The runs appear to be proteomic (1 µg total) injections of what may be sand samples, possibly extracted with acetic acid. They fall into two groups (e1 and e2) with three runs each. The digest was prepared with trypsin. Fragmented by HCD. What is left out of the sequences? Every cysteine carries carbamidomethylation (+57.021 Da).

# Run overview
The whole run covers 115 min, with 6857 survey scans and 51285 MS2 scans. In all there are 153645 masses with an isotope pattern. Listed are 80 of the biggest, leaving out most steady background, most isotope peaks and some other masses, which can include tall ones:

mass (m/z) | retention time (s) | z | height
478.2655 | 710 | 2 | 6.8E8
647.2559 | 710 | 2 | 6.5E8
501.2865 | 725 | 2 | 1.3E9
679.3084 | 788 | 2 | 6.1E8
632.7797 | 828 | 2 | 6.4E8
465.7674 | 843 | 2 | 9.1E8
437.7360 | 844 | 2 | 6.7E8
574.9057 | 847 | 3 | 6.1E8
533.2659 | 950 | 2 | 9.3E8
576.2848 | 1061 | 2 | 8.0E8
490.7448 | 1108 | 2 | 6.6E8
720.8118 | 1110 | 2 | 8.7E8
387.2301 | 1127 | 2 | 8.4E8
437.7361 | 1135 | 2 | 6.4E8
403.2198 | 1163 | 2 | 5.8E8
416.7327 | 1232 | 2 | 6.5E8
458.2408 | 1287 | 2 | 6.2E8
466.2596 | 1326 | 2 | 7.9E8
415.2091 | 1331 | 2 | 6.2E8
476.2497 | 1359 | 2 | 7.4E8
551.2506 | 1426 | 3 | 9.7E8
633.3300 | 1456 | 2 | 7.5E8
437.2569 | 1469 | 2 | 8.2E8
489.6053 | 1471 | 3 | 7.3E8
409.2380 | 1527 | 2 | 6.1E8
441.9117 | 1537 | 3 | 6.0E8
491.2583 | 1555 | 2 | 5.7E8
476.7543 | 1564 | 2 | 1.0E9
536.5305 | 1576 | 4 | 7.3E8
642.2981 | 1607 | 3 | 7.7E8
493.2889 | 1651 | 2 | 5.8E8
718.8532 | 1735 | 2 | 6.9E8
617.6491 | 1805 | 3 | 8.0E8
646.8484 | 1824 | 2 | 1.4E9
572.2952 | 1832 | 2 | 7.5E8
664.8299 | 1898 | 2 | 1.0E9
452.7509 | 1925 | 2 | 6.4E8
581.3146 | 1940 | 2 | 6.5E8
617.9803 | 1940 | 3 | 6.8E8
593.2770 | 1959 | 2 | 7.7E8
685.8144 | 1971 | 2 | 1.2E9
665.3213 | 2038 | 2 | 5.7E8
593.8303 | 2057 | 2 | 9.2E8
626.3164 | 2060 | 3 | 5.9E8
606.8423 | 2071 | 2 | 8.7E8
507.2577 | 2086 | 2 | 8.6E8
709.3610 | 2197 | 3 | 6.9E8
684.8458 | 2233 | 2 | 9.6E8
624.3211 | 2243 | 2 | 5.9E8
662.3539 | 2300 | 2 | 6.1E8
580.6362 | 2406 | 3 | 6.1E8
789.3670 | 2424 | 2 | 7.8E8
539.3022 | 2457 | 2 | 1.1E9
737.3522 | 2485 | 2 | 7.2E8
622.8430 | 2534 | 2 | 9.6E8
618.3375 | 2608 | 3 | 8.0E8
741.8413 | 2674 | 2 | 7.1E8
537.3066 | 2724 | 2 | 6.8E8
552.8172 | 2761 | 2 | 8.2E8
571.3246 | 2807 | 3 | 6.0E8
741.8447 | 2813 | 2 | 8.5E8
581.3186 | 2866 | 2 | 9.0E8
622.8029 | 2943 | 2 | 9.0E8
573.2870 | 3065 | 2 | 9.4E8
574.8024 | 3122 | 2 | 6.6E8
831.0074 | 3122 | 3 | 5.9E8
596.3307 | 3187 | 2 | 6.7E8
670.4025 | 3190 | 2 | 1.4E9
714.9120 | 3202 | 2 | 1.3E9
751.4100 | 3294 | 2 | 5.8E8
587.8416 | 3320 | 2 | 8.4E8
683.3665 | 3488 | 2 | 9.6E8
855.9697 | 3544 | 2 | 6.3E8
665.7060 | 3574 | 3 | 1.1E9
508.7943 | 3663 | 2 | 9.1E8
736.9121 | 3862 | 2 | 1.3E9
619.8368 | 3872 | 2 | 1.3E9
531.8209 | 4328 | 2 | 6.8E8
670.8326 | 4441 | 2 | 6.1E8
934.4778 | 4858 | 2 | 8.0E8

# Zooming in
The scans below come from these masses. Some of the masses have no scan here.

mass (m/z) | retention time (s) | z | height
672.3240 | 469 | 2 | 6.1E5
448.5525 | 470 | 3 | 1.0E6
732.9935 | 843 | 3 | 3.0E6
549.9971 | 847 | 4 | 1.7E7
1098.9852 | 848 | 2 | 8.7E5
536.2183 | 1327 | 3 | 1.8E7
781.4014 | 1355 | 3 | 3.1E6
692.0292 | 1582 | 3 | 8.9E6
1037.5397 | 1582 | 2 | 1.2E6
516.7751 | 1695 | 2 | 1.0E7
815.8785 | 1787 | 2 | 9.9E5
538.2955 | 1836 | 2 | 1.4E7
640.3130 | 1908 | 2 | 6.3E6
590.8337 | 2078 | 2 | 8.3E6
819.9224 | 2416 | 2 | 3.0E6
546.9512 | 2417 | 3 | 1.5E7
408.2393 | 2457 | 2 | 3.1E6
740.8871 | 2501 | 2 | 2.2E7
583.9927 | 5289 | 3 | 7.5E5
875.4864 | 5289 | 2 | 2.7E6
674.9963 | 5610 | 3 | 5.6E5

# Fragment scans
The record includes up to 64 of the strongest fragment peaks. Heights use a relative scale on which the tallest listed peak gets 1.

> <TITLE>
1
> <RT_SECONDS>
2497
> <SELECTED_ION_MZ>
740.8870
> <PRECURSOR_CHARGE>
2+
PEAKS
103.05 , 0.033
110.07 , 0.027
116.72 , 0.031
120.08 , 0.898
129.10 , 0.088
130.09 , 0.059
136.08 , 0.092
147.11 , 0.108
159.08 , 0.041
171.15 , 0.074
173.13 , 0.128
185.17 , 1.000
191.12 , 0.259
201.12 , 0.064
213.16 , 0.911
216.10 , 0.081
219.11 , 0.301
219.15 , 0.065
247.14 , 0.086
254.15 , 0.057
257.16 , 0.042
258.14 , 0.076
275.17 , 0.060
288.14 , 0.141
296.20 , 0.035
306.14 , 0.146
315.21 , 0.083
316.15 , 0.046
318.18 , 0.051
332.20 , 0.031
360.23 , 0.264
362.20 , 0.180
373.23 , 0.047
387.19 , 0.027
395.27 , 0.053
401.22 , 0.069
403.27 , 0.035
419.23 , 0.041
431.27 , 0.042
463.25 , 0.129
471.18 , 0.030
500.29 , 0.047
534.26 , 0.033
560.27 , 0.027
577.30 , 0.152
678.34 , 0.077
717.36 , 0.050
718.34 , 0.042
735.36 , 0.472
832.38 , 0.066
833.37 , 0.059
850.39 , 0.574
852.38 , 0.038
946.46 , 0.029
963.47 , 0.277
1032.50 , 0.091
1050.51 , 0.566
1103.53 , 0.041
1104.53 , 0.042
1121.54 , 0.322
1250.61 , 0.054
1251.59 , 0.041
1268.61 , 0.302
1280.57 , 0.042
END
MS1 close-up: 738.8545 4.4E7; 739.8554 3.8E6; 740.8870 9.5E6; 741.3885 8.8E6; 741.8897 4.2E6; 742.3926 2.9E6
Rank 1: LVFASLDGTNTSQK
Match confidence: very high, 99%
Annotated peaks: 120.08: immonium F; 129.10: y1-18; 130.09: y1-17; 147.11: y1; 159.08: internal AS; 173.13: internal SL-28; 185.17: a2; 191.12: internal FA-28; 201.12: internal SL; 213.16: b2; 216.10: internal TN; 219.11: internal FA; 247.14: internal VF; 257.16: y2-18; 258.14: y2-17; 275.17: y2; 288.14: internal FAS-18; 306.14: internal FAS; 316.15: internal SLD; 318.18: internal VFA; 360.23: b3; 362.20: y3; 403.27: a4; 419.23: internal FASL; 431.27: b4; 463.25: y4; 500.29: b5-18; 560.27: y5-17; 577.30: y5; 678.34: y6; 717.36: y7-18; 718.34: y7-17; 735.36: y7; 832.38: y8-18; 833.37: y8-17; 850.39: y8; 963.47: y9; 1032.50: y10-18; 1050.51: y10; 1103.53: y11-18; 1104.53: y11-17; 1121.54: y11; 1250.61: y12-18; 1251.59: y12-17; 1268.61: y12

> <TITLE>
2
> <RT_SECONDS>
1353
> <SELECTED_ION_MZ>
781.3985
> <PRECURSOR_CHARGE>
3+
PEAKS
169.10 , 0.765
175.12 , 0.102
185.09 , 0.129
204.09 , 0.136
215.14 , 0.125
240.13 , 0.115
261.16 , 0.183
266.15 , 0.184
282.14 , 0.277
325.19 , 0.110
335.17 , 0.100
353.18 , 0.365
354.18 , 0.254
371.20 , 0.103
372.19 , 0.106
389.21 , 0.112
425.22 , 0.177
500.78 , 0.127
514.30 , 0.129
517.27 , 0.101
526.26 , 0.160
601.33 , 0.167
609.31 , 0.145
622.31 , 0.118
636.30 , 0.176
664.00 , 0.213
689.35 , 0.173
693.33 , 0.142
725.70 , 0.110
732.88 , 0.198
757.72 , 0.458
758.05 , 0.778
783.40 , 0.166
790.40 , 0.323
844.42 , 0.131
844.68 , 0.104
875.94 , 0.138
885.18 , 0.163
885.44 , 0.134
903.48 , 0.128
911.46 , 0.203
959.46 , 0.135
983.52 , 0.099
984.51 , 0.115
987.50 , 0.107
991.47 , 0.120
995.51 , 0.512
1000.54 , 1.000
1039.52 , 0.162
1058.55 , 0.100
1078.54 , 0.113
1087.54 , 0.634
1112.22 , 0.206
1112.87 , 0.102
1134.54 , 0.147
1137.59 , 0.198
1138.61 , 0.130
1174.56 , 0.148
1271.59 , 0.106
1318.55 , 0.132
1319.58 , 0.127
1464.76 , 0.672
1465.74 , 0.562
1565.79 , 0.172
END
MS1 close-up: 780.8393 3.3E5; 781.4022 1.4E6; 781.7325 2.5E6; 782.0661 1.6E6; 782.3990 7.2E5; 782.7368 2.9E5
Rank 1: APPSPAANATPTEHPLTTAQQNK
Match confidence: very high, 99%
Annotated peaks: 169.10: b2; 185.09: internal PS; 215.14: internal LT; 240.13: internal PAA; 261.16: y2; 266.15: b3; 282.14: internal PPS; 325.19: a4; 335.17: b4-18; 353.18: b4; 354.18: internal PAAN; 371.20: y3-18; 372.19: y3-17; 389.21: y3; 425.22: internal PAANA; 500.78: y9(2+); 517.27: y4; 526.26: internal PAANAT; 689.35: y6; 732.88: y13(2+); 757.72: y22(3+); 758.05: y22(3+)+i; 783.40: y14(2+); 790.40: y7; 875.94: y16(2+); 903.48: y8; 911.46: y17(2+); 983.52: y9-17; 995.51: y19(2+); 1000.54: y9; 1078.54: y21-18(2+); 1087.54: y21(2+); 1464.76: y13; 1565.79: y14

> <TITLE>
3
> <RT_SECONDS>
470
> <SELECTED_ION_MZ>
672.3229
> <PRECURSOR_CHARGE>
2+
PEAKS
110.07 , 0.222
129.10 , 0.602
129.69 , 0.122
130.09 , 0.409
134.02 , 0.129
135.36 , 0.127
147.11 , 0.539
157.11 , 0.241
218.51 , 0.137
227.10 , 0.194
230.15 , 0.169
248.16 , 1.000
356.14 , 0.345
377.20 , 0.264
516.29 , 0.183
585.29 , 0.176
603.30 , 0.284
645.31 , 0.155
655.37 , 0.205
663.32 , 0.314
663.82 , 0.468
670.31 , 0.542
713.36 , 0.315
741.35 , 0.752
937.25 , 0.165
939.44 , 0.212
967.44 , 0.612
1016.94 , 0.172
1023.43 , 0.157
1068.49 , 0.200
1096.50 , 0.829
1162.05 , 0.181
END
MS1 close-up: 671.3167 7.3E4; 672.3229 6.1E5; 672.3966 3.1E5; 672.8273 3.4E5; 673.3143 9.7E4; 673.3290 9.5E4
Rank 1: RPASEEAPEETK
Match confidence: high, 90%
Annotated peaks: 129.10: y1-18; 130.09: y1-17; 147.11: y1; 227.10: internal PE; 230.15: y2-18; 248.16: y2; 356.14: internal PEE; 377.20: y3; 585.29: y5-18; 603.30: y5; 663.32: prec-18(2+); 663.82: prec-17(2+); 670.31: b6; 713.36: a7; 741.35: b7; 939.44: a9; 967.44: b9; 1068.49: a10; 1096.50: b10

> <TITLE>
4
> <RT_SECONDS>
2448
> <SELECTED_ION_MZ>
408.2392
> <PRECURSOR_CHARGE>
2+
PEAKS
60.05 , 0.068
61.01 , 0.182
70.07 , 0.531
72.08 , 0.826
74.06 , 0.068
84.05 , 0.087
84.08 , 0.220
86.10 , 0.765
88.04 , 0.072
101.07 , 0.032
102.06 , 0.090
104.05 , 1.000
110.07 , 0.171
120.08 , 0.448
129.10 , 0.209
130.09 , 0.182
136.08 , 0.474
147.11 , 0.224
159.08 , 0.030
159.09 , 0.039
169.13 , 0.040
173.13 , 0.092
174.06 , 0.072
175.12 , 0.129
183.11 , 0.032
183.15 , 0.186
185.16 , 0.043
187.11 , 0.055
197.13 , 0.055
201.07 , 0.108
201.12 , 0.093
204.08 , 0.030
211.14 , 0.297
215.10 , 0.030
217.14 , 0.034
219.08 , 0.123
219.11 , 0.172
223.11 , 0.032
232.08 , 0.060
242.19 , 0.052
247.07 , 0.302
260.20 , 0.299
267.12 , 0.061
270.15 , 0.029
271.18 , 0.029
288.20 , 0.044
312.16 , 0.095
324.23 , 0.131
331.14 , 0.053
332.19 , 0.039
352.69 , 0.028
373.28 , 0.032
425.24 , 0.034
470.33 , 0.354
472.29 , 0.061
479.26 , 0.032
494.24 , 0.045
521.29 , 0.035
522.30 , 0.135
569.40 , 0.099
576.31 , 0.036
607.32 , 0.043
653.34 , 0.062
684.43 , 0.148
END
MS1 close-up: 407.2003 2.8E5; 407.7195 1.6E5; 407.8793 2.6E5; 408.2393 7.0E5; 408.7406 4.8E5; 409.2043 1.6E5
Rank 1: MDVPILK
Match confidence: very high, 99%
Annotated peaks: 70.07: immonium P; 72.08: immonium V; 84.08: immonium K-17; 86.10: immonium L/I; 88.04: immonium D; 104.05: immonium M; 129.10: y1-18; 130.09: y1-17; 147.11: y1; 169.13: internal VP-28; 183.15: internal PI-28; 187.11: internal DV-28; 197.13: internal VP; 211.14: internal PI; 215.10: internal DV; 219.08: a2; 242.19: y2-18; 247.07: b2; 260.20: y2; 312.16: internal DVP; 324.23: internal PIL; 373.28: y3; 425.24: internal DVPI; 470.33: y4; 569.40: y5; 684.43: y6

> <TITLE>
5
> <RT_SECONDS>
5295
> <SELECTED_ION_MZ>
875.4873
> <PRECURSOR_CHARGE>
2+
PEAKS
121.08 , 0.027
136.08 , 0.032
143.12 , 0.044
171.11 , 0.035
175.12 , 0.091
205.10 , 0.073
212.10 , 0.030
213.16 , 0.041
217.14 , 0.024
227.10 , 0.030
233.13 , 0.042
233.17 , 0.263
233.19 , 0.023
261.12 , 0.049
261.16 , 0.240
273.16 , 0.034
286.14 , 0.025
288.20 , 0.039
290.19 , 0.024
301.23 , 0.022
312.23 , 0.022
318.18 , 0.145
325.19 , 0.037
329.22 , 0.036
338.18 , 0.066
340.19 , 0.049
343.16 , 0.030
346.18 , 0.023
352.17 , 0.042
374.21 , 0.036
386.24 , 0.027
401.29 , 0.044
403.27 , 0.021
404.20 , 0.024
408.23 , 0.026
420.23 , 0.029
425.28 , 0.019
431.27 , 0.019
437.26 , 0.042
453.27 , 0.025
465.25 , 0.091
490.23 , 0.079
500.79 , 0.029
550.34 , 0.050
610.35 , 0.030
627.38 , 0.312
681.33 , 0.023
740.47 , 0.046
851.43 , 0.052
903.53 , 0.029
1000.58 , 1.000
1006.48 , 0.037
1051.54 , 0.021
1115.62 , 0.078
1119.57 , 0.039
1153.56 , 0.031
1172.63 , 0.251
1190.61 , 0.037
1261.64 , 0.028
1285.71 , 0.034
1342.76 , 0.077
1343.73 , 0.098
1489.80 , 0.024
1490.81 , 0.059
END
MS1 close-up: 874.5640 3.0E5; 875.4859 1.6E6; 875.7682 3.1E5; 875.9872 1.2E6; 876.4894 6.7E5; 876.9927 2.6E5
Rank 1: FLFGIGDPYIPELIR
Match confidence: very high, 99%
Annotated peaks: 136.08: immonium Y; 143.12: internal GI-28; 171.11: internal GI; 175.12: y1; 205.10: internal FG; 227.10: internal PE; 233.13: internal PY-28; 233.17: a2; 261.12: internal PY; 261.16: b2; 286.14: internal IGD; 288.20: y2; 318.18: internal LFG; 340.19: internal IPE; 343.16: internal GIGD; 374.21: internal PYI; 401.29: y3; 408.23: b3; 431.27: internal LFGI; 437.26: a4; 453.27: internal IPEL; 465.25: b4; 500.79: y8(2+); 610.35: y5-17; 627.38: y5; 740.47: y6; 903.53: y7; 1000.58: y8; 1115.62: y9; 1172.63: y10; 1285.71: y11; 1489.80: y13

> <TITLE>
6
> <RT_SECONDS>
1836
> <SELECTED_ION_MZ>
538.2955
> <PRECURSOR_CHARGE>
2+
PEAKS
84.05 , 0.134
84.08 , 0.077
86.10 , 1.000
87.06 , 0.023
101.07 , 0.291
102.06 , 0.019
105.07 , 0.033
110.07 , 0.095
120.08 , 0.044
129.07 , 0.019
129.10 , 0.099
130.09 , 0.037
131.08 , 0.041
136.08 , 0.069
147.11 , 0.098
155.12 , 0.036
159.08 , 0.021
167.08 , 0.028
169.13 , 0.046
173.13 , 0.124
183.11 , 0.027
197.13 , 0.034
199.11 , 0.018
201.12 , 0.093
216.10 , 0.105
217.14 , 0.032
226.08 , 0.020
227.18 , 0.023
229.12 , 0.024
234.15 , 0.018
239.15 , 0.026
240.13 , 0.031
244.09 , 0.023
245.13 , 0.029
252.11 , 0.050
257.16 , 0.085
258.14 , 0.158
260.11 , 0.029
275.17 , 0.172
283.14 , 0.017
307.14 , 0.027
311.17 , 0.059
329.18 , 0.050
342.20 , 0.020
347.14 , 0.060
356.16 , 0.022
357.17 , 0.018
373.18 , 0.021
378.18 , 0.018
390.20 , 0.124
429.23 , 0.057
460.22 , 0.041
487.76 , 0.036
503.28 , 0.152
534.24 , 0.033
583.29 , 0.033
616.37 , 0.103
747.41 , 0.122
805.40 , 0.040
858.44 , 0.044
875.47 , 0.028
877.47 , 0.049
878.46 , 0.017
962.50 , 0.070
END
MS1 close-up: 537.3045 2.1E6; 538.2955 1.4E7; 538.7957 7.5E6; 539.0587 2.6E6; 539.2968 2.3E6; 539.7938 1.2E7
Rank 1: LSQMILDQK
Match confidence: very high, 99%
Annotated peaks: 84.05: immonium Q-17; 84.08: immonium K-17; 86.10: immonium L/I; 101.07: immonium Q; 129.10: y1-18; 130.09: y1-17; 147.11: y1; 173.13: a2; 183.11: b2-18; 201.12: b2; 216.10: internal SQ; 217.14: internal MI-28; 227.18: internal IL; 229.12: internal LD; 244.09: internal DQ; 245.13: internal MI; 257.16: y2-18; 258.14: y2-17; 260.11: internal QM; 275.17: y2; 311.17: b3-18; 329.18: b3; 342.20: internal ILD; 347.14: internal SQM; 357.17: internal LDQ; 390.20: y3; 429.23: y7-18(2+); 460.22: b4; 503.28: y4; 616.37: y5; 747.41: y6; 858.44: y7-17; 875.47: y7; 962.50: y8

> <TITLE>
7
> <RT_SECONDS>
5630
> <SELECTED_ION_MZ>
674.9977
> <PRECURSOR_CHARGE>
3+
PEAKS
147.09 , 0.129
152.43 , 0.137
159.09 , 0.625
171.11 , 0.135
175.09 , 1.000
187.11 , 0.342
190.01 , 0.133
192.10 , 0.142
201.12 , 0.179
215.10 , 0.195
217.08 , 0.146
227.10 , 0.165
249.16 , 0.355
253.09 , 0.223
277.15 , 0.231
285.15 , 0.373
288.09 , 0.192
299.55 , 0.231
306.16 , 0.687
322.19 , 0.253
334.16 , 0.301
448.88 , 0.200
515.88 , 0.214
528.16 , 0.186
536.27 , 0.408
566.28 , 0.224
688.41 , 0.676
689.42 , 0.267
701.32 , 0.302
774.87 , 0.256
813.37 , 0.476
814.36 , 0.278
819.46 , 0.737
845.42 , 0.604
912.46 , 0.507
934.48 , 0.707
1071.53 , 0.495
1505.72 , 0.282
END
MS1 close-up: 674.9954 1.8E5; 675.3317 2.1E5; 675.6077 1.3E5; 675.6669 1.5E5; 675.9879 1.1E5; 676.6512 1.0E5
Rank 1: FWWDFGLHDMPLGVFR
Match confidence: high, 90%
Annotated peaks: 159.09: immonium W; 171.11: internal GL; 253.09: internal HD; 306.16: a2; 322.19: y2; 334.16: b2; 536.27: y9(2+); 688.41: y6; 819.46: y7; 845.42: y14(2+); 934.48: y8; 1071.53: y9

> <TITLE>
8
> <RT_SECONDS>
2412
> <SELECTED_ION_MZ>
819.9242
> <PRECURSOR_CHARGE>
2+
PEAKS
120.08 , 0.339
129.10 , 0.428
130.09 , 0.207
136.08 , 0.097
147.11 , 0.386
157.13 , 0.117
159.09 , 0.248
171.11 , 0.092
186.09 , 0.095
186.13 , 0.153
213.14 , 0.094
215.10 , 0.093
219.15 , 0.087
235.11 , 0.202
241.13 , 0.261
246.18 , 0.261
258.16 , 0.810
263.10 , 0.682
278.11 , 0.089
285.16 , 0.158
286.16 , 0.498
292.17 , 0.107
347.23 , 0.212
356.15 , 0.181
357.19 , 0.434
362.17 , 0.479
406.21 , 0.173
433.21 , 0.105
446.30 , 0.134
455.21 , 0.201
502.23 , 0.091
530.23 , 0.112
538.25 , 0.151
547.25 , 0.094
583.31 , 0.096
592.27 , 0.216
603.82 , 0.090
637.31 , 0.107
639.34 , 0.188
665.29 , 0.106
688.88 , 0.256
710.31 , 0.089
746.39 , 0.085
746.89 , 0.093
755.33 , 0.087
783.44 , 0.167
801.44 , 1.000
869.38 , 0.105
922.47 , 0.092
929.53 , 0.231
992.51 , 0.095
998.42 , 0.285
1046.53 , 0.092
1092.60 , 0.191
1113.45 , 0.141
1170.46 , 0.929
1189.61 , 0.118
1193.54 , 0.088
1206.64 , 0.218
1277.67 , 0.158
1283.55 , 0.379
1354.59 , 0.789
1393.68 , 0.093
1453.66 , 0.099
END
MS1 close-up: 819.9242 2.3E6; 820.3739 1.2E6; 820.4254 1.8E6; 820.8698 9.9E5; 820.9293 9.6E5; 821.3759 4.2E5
Rank 1: FDVANYKPEEVTVK
Match confidence: very high, 99%
Annotated peaks: 120.08: immonium F; 129.10: y1-18; 130.09: y1-17; 136.08: immonium Y; 147.11: y1; 171.11: internal VA; 186.09: internal AN; 215.10: internal DV; 235.11: a2; 246.18: y2; 263.10: b2; 278.11: internal NY; 285.16: internal VAN; 292.17: internal YK; 347.23: y3; 356.15: internal PEE; 362.17: b3; 433.21: b4; 446.30: y4; 455.21: internal PEEV; 530.23: b5-17; 547.25: b5; 603.82: y10(2+); 639.34: y11(2+); 688.88: y12(2+); 710.31: b6; 746.39: y13(2+); 746.89: y13(2+)+i; 783.44: y7-18; 801.44: y7; 929.53: y8; 1092.60: y9; 1189.61: y10-17; 1193.54: b10; 1206.64: y10; 1277.67: y11; 1393.68: b12
Probable second peptide in the scan: WVAIGDENYGEGSSR/2 at m/z 820.37, with 286.16: b2; 357.19: b3; 406.21: y4; 592.27: y6; 755.33: y7; 869.38: y8; 998.42: y9; 1113.45: y10; 1170.46: y11; 1283.55: y12; 1354.59: y13; 1453.66: y14

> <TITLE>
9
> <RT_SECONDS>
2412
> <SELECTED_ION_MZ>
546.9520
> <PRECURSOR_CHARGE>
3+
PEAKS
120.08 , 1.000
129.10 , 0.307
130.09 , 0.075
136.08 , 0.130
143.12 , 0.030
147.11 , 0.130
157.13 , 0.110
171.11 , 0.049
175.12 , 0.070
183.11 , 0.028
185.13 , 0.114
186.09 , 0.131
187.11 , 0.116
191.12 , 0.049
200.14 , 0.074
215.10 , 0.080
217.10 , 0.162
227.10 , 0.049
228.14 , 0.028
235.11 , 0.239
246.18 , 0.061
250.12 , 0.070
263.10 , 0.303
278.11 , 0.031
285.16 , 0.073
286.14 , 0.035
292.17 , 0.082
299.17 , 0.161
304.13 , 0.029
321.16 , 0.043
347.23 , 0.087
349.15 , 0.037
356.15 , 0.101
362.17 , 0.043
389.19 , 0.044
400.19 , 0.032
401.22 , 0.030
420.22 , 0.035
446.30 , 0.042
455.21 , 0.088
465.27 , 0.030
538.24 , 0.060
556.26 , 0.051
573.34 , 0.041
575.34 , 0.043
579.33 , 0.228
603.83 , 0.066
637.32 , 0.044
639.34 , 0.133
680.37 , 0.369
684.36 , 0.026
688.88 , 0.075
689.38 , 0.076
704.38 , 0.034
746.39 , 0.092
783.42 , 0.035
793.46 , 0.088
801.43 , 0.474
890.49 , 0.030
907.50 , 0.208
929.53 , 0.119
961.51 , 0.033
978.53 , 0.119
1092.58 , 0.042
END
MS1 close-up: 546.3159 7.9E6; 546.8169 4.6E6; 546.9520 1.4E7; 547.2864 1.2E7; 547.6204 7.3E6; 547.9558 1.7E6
Same neutral mass as scan 8, at another charge and at about the same time. The peaks in common include that scan's y4, y7, y8, y9, y10(2+), y11(2+), y12(2+) and y13(2+).
Rank 1: FDVANYKPEEVTVK
Match confidence: very high, 99%
Annotated peaks: 120.08: immonium F; 129.10: y1-18; 130.09: y1-17; 136.08: immonium Y; 143.12: internal VA-28; 147.11: y1; 171.11: internal VA; 186.09: internal AN; 187.11: internal DV-28; 215.10: internal DV; 227.10: internal PE; 235.11: a2; 246.18: y2; 250.12: internal NY-28; 263.10: b2; 278.11: internal NY; 285.16: internal VAN; 286.14: internal DVA; 292.17: internal YK; 347.23: y3; 349.15: internal ANY; 356.15: internal PEE; 362.17: b3; 400.19: internal DVAN; 401.22: y7(2+); 446.30: y4; 455.21: internal PEEV; 465.27: y8(2+); 556.26: internal PEEVT; 575.34: y5; 603.83: y10(2+); 639.34: y11(2+); 680.37: y12-17(2+); 688.88: y12(2+); 689.38: y12(2+)+i; 704.38: y6; 746.39: y13(2+); 783.42: y7-18; 801.43: y7; 929.53: y8; 1092.58: y9
Probable second peptide in the scan: IANLTGALYR/2 at m/z 546.32, with 175.12: y1; 185.13: b2; 299.17: b3; 579.33: y5; 793.46: y7; 907.50: y8; 978.53: y9

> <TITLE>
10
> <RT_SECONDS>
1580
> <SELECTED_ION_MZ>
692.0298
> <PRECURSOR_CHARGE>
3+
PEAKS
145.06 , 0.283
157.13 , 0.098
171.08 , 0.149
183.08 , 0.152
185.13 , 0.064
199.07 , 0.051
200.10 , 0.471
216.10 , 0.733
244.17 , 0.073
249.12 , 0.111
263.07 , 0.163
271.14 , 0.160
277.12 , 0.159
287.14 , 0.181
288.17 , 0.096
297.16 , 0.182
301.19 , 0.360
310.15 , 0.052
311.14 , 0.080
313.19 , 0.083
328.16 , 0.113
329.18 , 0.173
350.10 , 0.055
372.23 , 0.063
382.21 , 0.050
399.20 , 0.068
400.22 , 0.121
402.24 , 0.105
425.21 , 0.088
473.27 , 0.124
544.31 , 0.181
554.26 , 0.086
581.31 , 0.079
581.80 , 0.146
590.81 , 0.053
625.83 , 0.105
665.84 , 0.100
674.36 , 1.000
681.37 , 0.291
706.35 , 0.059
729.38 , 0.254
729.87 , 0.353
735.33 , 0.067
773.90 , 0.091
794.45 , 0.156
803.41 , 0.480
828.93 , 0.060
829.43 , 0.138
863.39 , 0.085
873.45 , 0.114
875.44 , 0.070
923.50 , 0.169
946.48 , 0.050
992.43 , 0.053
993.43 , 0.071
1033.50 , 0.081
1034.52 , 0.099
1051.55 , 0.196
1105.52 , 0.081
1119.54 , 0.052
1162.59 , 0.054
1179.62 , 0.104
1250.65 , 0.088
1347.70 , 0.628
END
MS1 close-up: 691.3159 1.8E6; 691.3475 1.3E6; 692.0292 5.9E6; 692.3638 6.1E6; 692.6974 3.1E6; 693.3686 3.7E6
Rank 1: SGAIAQAQPAQQEIHAATGPK
Match confidence: very high, 99%
Annotated peaks: 145.06: b2; 157.13: internal AI-28; 185.13: internal AI; 200.10: internal AQ; 216.10: b3; 244.17: y2; 271.14: internal AQA; 297.16: internal AQP; 301.19: y3; 313.19: internal IAQ; 328.16: internal QAQ; 329.18: b4; 372.23: a5; 382.21: b5-18; 399.20: internal AQAQ; 400.22: b5; 425.21: internal QAQP; 473.27: y5; 544.31: y6; 554.26: internal PAQQE; 581.31: b7-18; 581.80: y11-17(2+); 625.83: y12(2+); 665.84: y13-17(2+); 674.36: y13(2+); 681.37: y7; 729.38: y14-18(2+); 729.87: y14-17(2+); 773.90: y15(2+); 794.45: y8; 828.93: y16-18(2+); 829.43: y16-17(2+); 873.45: y17(2+); 923.50: y9; 1051.55: y10; 1162.59: y11-17; 1179.62: y11; 1250.65: y12; 1347.70: y13

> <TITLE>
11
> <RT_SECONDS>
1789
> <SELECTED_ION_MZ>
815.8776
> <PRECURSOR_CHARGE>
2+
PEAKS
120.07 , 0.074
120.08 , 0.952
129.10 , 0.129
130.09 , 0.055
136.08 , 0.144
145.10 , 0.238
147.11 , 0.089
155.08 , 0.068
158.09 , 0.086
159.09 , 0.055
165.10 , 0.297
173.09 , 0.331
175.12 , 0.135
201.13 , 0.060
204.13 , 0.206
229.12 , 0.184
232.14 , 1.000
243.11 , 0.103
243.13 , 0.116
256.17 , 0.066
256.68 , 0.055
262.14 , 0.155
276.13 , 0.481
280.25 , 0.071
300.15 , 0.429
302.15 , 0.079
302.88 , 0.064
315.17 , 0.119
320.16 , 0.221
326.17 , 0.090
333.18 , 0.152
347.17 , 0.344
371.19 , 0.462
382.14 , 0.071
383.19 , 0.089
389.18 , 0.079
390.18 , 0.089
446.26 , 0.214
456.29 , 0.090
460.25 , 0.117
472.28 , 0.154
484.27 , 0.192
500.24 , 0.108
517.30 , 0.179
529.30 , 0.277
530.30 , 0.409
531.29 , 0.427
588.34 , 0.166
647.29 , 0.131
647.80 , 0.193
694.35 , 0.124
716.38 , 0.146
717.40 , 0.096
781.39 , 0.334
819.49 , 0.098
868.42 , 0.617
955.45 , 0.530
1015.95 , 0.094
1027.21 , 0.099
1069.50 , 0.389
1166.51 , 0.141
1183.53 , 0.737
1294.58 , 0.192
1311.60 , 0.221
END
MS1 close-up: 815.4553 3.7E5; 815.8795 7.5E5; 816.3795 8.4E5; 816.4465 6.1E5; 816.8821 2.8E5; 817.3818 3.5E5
Rank 1: TAFQNNSSSYAIDGR
Match confidence: very high, 99%
Annotated peaks: 120.08: immonium F; 136.08: immonium Y; 145.10: a2; 155.08: b2-18; 158.09: y1-17; 173.09: b2; 175.12: y1; 201.13: internal ID-28; 229.12: internal ID; 232.14: y2; 243.11: internal QN; 276.13: internal FQ; 300.15: internal AID; 302.15: b3-18; 320.16: b3; 347.17: y3; 390.18: internal FQN; 460.25: y4; 531.29: y5; 647.29: y12-18(2+); 647.80: y12-17(2+); 694.35: y6; 781.39: y7; 868.42: y8; 955.45: y9; 1069.50: y10; 1166.51: y11-17; 1183.53: y11; 1294.58: y12-17; 1311.60: y12

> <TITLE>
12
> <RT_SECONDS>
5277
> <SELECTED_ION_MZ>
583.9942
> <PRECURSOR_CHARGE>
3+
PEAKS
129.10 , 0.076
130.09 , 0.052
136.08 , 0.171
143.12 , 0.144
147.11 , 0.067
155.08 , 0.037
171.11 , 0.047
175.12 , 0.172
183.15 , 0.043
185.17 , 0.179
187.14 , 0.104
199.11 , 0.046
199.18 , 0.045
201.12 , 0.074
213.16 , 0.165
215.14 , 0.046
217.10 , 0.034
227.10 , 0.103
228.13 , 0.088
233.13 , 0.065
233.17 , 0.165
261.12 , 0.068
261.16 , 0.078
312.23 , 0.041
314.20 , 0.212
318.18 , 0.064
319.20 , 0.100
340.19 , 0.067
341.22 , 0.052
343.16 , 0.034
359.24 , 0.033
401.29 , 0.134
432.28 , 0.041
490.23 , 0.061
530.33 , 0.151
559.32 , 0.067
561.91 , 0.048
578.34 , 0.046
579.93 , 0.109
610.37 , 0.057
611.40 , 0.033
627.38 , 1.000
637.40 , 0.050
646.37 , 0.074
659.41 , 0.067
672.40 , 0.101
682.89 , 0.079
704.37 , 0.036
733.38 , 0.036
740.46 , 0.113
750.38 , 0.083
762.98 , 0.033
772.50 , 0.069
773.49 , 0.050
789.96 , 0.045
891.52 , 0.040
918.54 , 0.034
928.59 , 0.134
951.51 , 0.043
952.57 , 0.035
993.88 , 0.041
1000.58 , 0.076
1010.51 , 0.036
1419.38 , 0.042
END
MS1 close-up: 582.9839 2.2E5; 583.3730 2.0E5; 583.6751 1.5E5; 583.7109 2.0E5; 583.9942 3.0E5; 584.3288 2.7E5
The same neutral mass as scan 5, at another charge and at about the same time. The peaks in common include that scan's b2, y1, y3, y5, y6 and y8.
Rank 1: FLFGIGDPYIPELIR
Match confidence: very high, 99%
Annotated peaks: 136.08: immonium Y; 143.12: internal GI-28; 171.11: internal GI; 175.12: y1; 199.11: internal PE-28; 227.10: internal PE; 228.13: internal GIG; 233.13: internal PY-28; 233.17: a2; 261.12: internal PY; 261.16: b2; 314.20: y5(2+); 318.18: internal LFG; 340.19: internal IPE; 343.16: internal GIGD; 401.29: y3; 530.33: y4; 578.34: b5; 627.38: y5; 740.46: y6; 750.38: b7; 1000.58: y8; 1010.51: b9

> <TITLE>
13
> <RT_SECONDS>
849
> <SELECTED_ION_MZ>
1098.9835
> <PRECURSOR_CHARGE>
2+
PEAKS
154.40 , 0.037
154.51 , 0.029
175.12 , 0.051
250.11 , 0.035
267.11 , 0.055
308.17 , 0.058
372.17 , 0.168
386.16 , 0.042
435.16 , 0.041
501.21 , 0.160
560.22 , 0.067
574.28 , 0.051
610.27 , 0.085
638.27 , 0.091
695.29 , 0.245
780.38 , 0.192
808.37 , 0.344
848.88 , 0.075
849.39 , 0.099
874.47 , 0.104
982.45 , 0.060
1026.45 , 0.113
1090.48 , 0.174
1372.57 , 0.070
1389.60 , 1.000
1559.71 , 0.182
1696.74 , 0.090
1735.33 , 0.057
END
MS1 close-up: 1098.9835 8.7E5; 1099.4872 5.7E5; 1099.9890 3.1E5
Rank 1: YAHEHGIPHETCNNYQAR
Match confidence: high, 90%
Annotated peaks: 175.12: y1; 267.11: internal HE; 308.17: internal HGI; 372.17: b3; 501.21: b4; 610.27: a5; 638.27: b5; 695.29: b6; 780.38: a7; 808.37: b7; 848.88: y14(2+); 1026.45: y8; 1090.48: prec-17(2+); 1372.57: y11-17; 1389.60: y11; 1559.71: y13; 1696.74: y14

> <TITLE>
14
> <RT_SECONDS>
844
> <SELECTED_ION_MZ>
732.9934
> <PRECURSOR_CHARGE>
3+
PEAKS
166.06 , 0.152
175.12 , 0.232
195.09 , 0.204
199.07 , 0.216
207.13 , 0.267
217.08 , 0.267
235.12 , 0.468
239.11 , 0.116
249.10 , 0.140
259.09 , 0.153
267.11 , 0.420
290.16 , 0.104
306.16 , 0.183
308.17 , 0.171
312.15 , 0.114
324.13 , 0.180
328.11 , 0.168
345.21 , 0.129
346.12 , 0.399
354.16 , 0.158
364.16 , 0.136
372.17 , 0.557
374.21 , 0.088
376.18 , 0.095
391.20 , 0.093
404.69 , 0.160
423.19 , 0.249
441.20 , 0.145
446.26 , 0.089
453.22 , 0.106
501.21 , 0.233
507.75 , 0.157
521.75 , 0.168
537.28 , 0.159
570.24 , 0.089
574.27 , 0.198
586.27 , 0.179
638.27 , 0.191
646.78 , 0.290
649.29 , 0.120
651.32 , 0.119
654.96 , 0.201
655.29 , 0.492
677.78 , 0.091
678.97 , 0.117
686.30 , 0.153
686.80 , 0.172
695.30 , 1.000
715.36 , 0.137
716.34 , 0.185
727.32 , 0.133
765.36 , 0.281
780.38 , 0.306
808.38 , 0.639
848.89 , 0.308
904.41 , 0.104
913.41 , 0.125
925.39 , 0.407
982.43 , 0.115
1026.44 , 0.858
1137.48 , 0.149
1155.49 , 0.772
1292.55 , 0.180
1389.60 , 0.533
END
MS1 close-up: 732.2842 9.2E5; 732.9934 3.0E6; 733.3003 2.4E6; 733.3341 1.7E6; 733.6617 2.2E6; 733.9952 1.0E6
Same neutral mass as scan 13, in a different charge state and at about the same time. Shared peaks include scan 13's b4, b5, b6, b7, y1, y8, y11 and y14(2+).
Rank 1: YAHEHGIPHETCNNYQAR
Match confidence: very high, 99%
Annotated peaks: 175.12: y1; 195.09: internal HG; 235.12: internal PH; 239.11: internal HE-28; 249.10: internal HE-18; 267.11: internal HE; 308.17: internal HGI; 324.13: internal EHG; 354.16: b3-18; 364.16: internal PHE; 372.17: b3; 374.21: y3; 404.69: b7(2+); 453.22: b8(2+); 501.21: b4; 521.75: b9(2+); 537.28: y4; 586.27: b10(2+); 638.27: b5; 646.78: y10(2+); 651.32: y5; 654.96: y16(3+); 686.30: y11-18(2+); 686.80: y11-17(2+); 695.30: b6; 727.32: prec-17(3+); 765.36: y6; 780.38: a7; 808.38: b7; 848.89: y14(2+); 904.41: y15-18(2+); 913.41: y15(2+); 925.39: y7; 1026.44: y8; 1137.48: y9-18; 1155.49: y9; 1292.55: y10; 1389.60: y11

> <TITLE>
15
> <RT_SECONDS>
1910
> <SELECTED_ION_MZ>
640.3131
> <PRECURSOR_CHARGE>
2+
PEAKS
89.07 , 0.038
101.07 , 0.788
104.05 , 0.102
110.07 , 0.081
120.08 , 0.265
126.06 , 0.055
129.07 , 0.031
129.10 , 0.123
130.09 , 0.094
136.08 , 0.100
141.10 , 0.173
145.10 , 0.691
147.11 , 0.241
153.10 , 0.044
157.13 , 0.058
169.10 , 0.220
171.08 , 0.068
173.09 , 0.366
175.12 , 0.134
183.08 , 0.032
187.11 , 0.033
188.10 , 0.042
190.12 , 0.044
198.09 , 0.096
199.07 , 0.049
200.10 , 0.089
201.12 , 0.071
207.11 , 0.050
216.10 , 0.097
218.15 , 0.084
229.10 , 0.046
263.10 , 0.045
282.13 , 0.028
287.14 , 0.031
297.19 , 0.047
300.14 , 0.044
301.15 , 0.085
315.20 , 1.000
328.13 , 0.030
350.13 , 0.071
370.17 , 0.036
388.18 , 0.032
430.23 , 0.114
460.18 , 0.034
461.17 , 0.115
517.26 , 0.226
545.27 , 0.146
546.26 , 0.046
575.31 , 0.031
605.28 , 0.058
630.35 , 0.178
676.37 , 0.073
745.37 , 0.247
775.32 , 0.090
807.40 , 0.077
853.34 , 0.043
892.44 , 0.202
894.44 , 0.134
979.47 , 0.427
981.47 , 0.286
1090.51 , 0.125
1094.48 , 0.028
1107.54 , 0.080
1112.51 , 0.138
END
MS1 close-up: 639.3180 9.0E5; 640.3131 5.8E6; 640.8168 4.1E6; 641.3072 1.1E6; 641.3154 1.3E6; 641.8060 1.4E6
Rank 1: TAQSFDLSDPAK
Match confidence: very high, 99%
Annotated peaks: 101.07: immonium Q; 120.08: immonium F; 129.10: y1-18; 130.09: y1-17; 141.10: internal PA-28; 145.10: a2; 147.11: y1; 169.10: internal PA; 173.09: b2; 188.10: internal QS-28; 198.09: internal QS-18; 200.10: internal AQ; 201.12: y2-17; 216.10: internal QS; 218.15: y2; 263.10: internal FD; 287.14: internal AQS; 297.19: y3-18; 301.15: b3; 315.20: y3; 350.13: internal SFD; 370.17: b4-18; 388.18: b4; 430.23: y4; 517.26: y5; 545.27: y10-18(2+); 630.35: y6; 745.37: y7; 892.44: y8; 979.47: y9; 1090.51: y10-17; 1107.54: y10

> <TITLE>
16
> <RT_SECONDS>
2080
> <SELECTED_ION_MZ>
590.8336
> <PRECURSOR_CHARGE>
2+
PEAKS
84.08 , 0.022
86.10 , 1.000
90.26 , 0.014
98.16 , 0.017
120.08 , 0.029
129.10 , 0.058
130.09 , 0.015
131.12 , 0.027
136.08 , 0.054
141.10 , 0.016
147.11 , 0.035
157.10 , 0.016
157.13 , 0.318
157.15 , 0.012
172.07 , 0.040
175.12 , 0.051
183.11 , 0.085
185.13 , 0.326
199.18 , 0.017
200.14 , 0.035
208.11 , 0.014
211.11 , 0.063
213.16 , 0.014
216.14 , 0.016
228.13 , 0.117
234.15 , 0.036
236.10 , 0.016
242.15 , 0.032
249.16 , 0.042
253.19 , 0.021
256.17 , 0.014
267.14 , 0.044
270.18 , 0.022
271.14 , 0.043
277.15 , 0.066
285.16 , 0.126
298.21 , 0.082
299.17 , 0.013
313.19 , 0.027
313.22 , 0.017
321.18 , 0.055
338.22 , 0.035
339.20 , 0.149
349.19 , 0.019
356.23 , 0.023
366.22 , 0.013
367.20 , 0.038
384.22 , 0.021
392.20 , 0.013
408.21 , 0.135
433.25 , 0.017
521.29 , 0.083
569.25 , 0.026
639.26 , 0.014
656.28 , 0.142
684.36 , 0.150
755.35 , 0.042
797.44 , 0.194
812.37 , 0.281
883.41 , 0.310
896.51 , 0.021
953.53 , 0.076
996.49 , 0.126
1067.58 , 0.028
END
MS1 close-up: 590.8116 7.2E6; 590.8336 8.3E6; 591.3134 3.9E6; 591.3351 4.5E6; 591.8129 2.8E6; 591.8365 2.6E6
Rank 1: LNGVIYISSSK
Match confidence: very high, 99%
Annotated peaks: 84.08: immonium K-17; 86.10: immonium L/I; 129.10: y1-18; 130.09: y1-17; 136.08: immonium Y; 147.11: y1; 157.10: internal GV; 172.07: internal NG; 200.14: a2; 211.11: b2-17; 213.16: internal VI; 216.14: y2-18; 228.13: b2; 234.15: y2; 249.16: internal IY-28; 267.14: b3-18; 270.18: internal GVI; 271.14: internal NGV; 277.15: internal IY; 285.16: b3; 321.18: y3; 356.23: a4; 366.22: b4-18; 367.20: b4-17; 384.22: b4; 408.21: y4; 433.25: internal GVIY; 521.29: y5; 684.36: y6; 797.44: y7; 896.51: y8; 953.53: y9; 1067.58: y10
Probable second peptide in the scan: AIIAGVSCYAR/2 at m/z 590.81, with 175.12: y1; 185.13: b2; 298.21: b3; 569.25: y4; 656.28: y5; 755.35: y6; 812.37: y7; 883.41: y8; 996.49: y9

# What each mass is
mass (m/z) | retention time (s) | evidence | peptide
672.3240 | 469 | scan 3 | RPASEEAPEETK
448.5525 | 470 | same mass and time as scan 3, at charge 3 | RPASEEAPEETK
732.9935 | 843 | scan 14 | YAHEHGIPHETCNNYQAR
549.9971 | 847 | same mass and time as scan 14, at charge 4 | YAHEHGIPHETCNNYQAR
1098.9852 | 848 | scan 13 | YAHEHGIPHETCNNYQAR
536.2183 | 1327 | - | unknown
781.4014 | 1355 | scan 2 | APPSPAANATPTEHPLTTAQQNK
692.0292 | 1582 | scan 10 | SGAIAQAQPAQQEIHAATGPK
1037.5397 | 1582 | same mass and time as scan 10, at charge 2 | SGAIAQAQPAQQEIHAATGPK
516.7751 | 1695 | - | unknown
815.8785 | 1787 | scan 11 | TAFQNNSSSYAIDGR
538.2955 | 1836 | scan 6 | LSQMILDQK
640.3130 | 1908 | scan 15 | TAQSFDLSDPAK
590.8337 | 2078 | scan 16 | LNGVIYISSSK
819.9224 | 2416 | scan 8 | FDVANYKPEEVTVK
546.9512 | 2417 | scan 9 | FDVANYKPEEVTVK
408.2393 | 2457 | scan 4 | MDVPILK
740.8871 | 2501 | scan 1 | LVFASLDGTNTSQK
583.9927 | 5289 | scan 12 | FLFGIGDPYIPELIR
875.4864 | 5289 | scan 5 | FLFGIGDPYIPELIR
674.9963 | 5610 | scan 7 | FWWDFGLHDMPLGVFR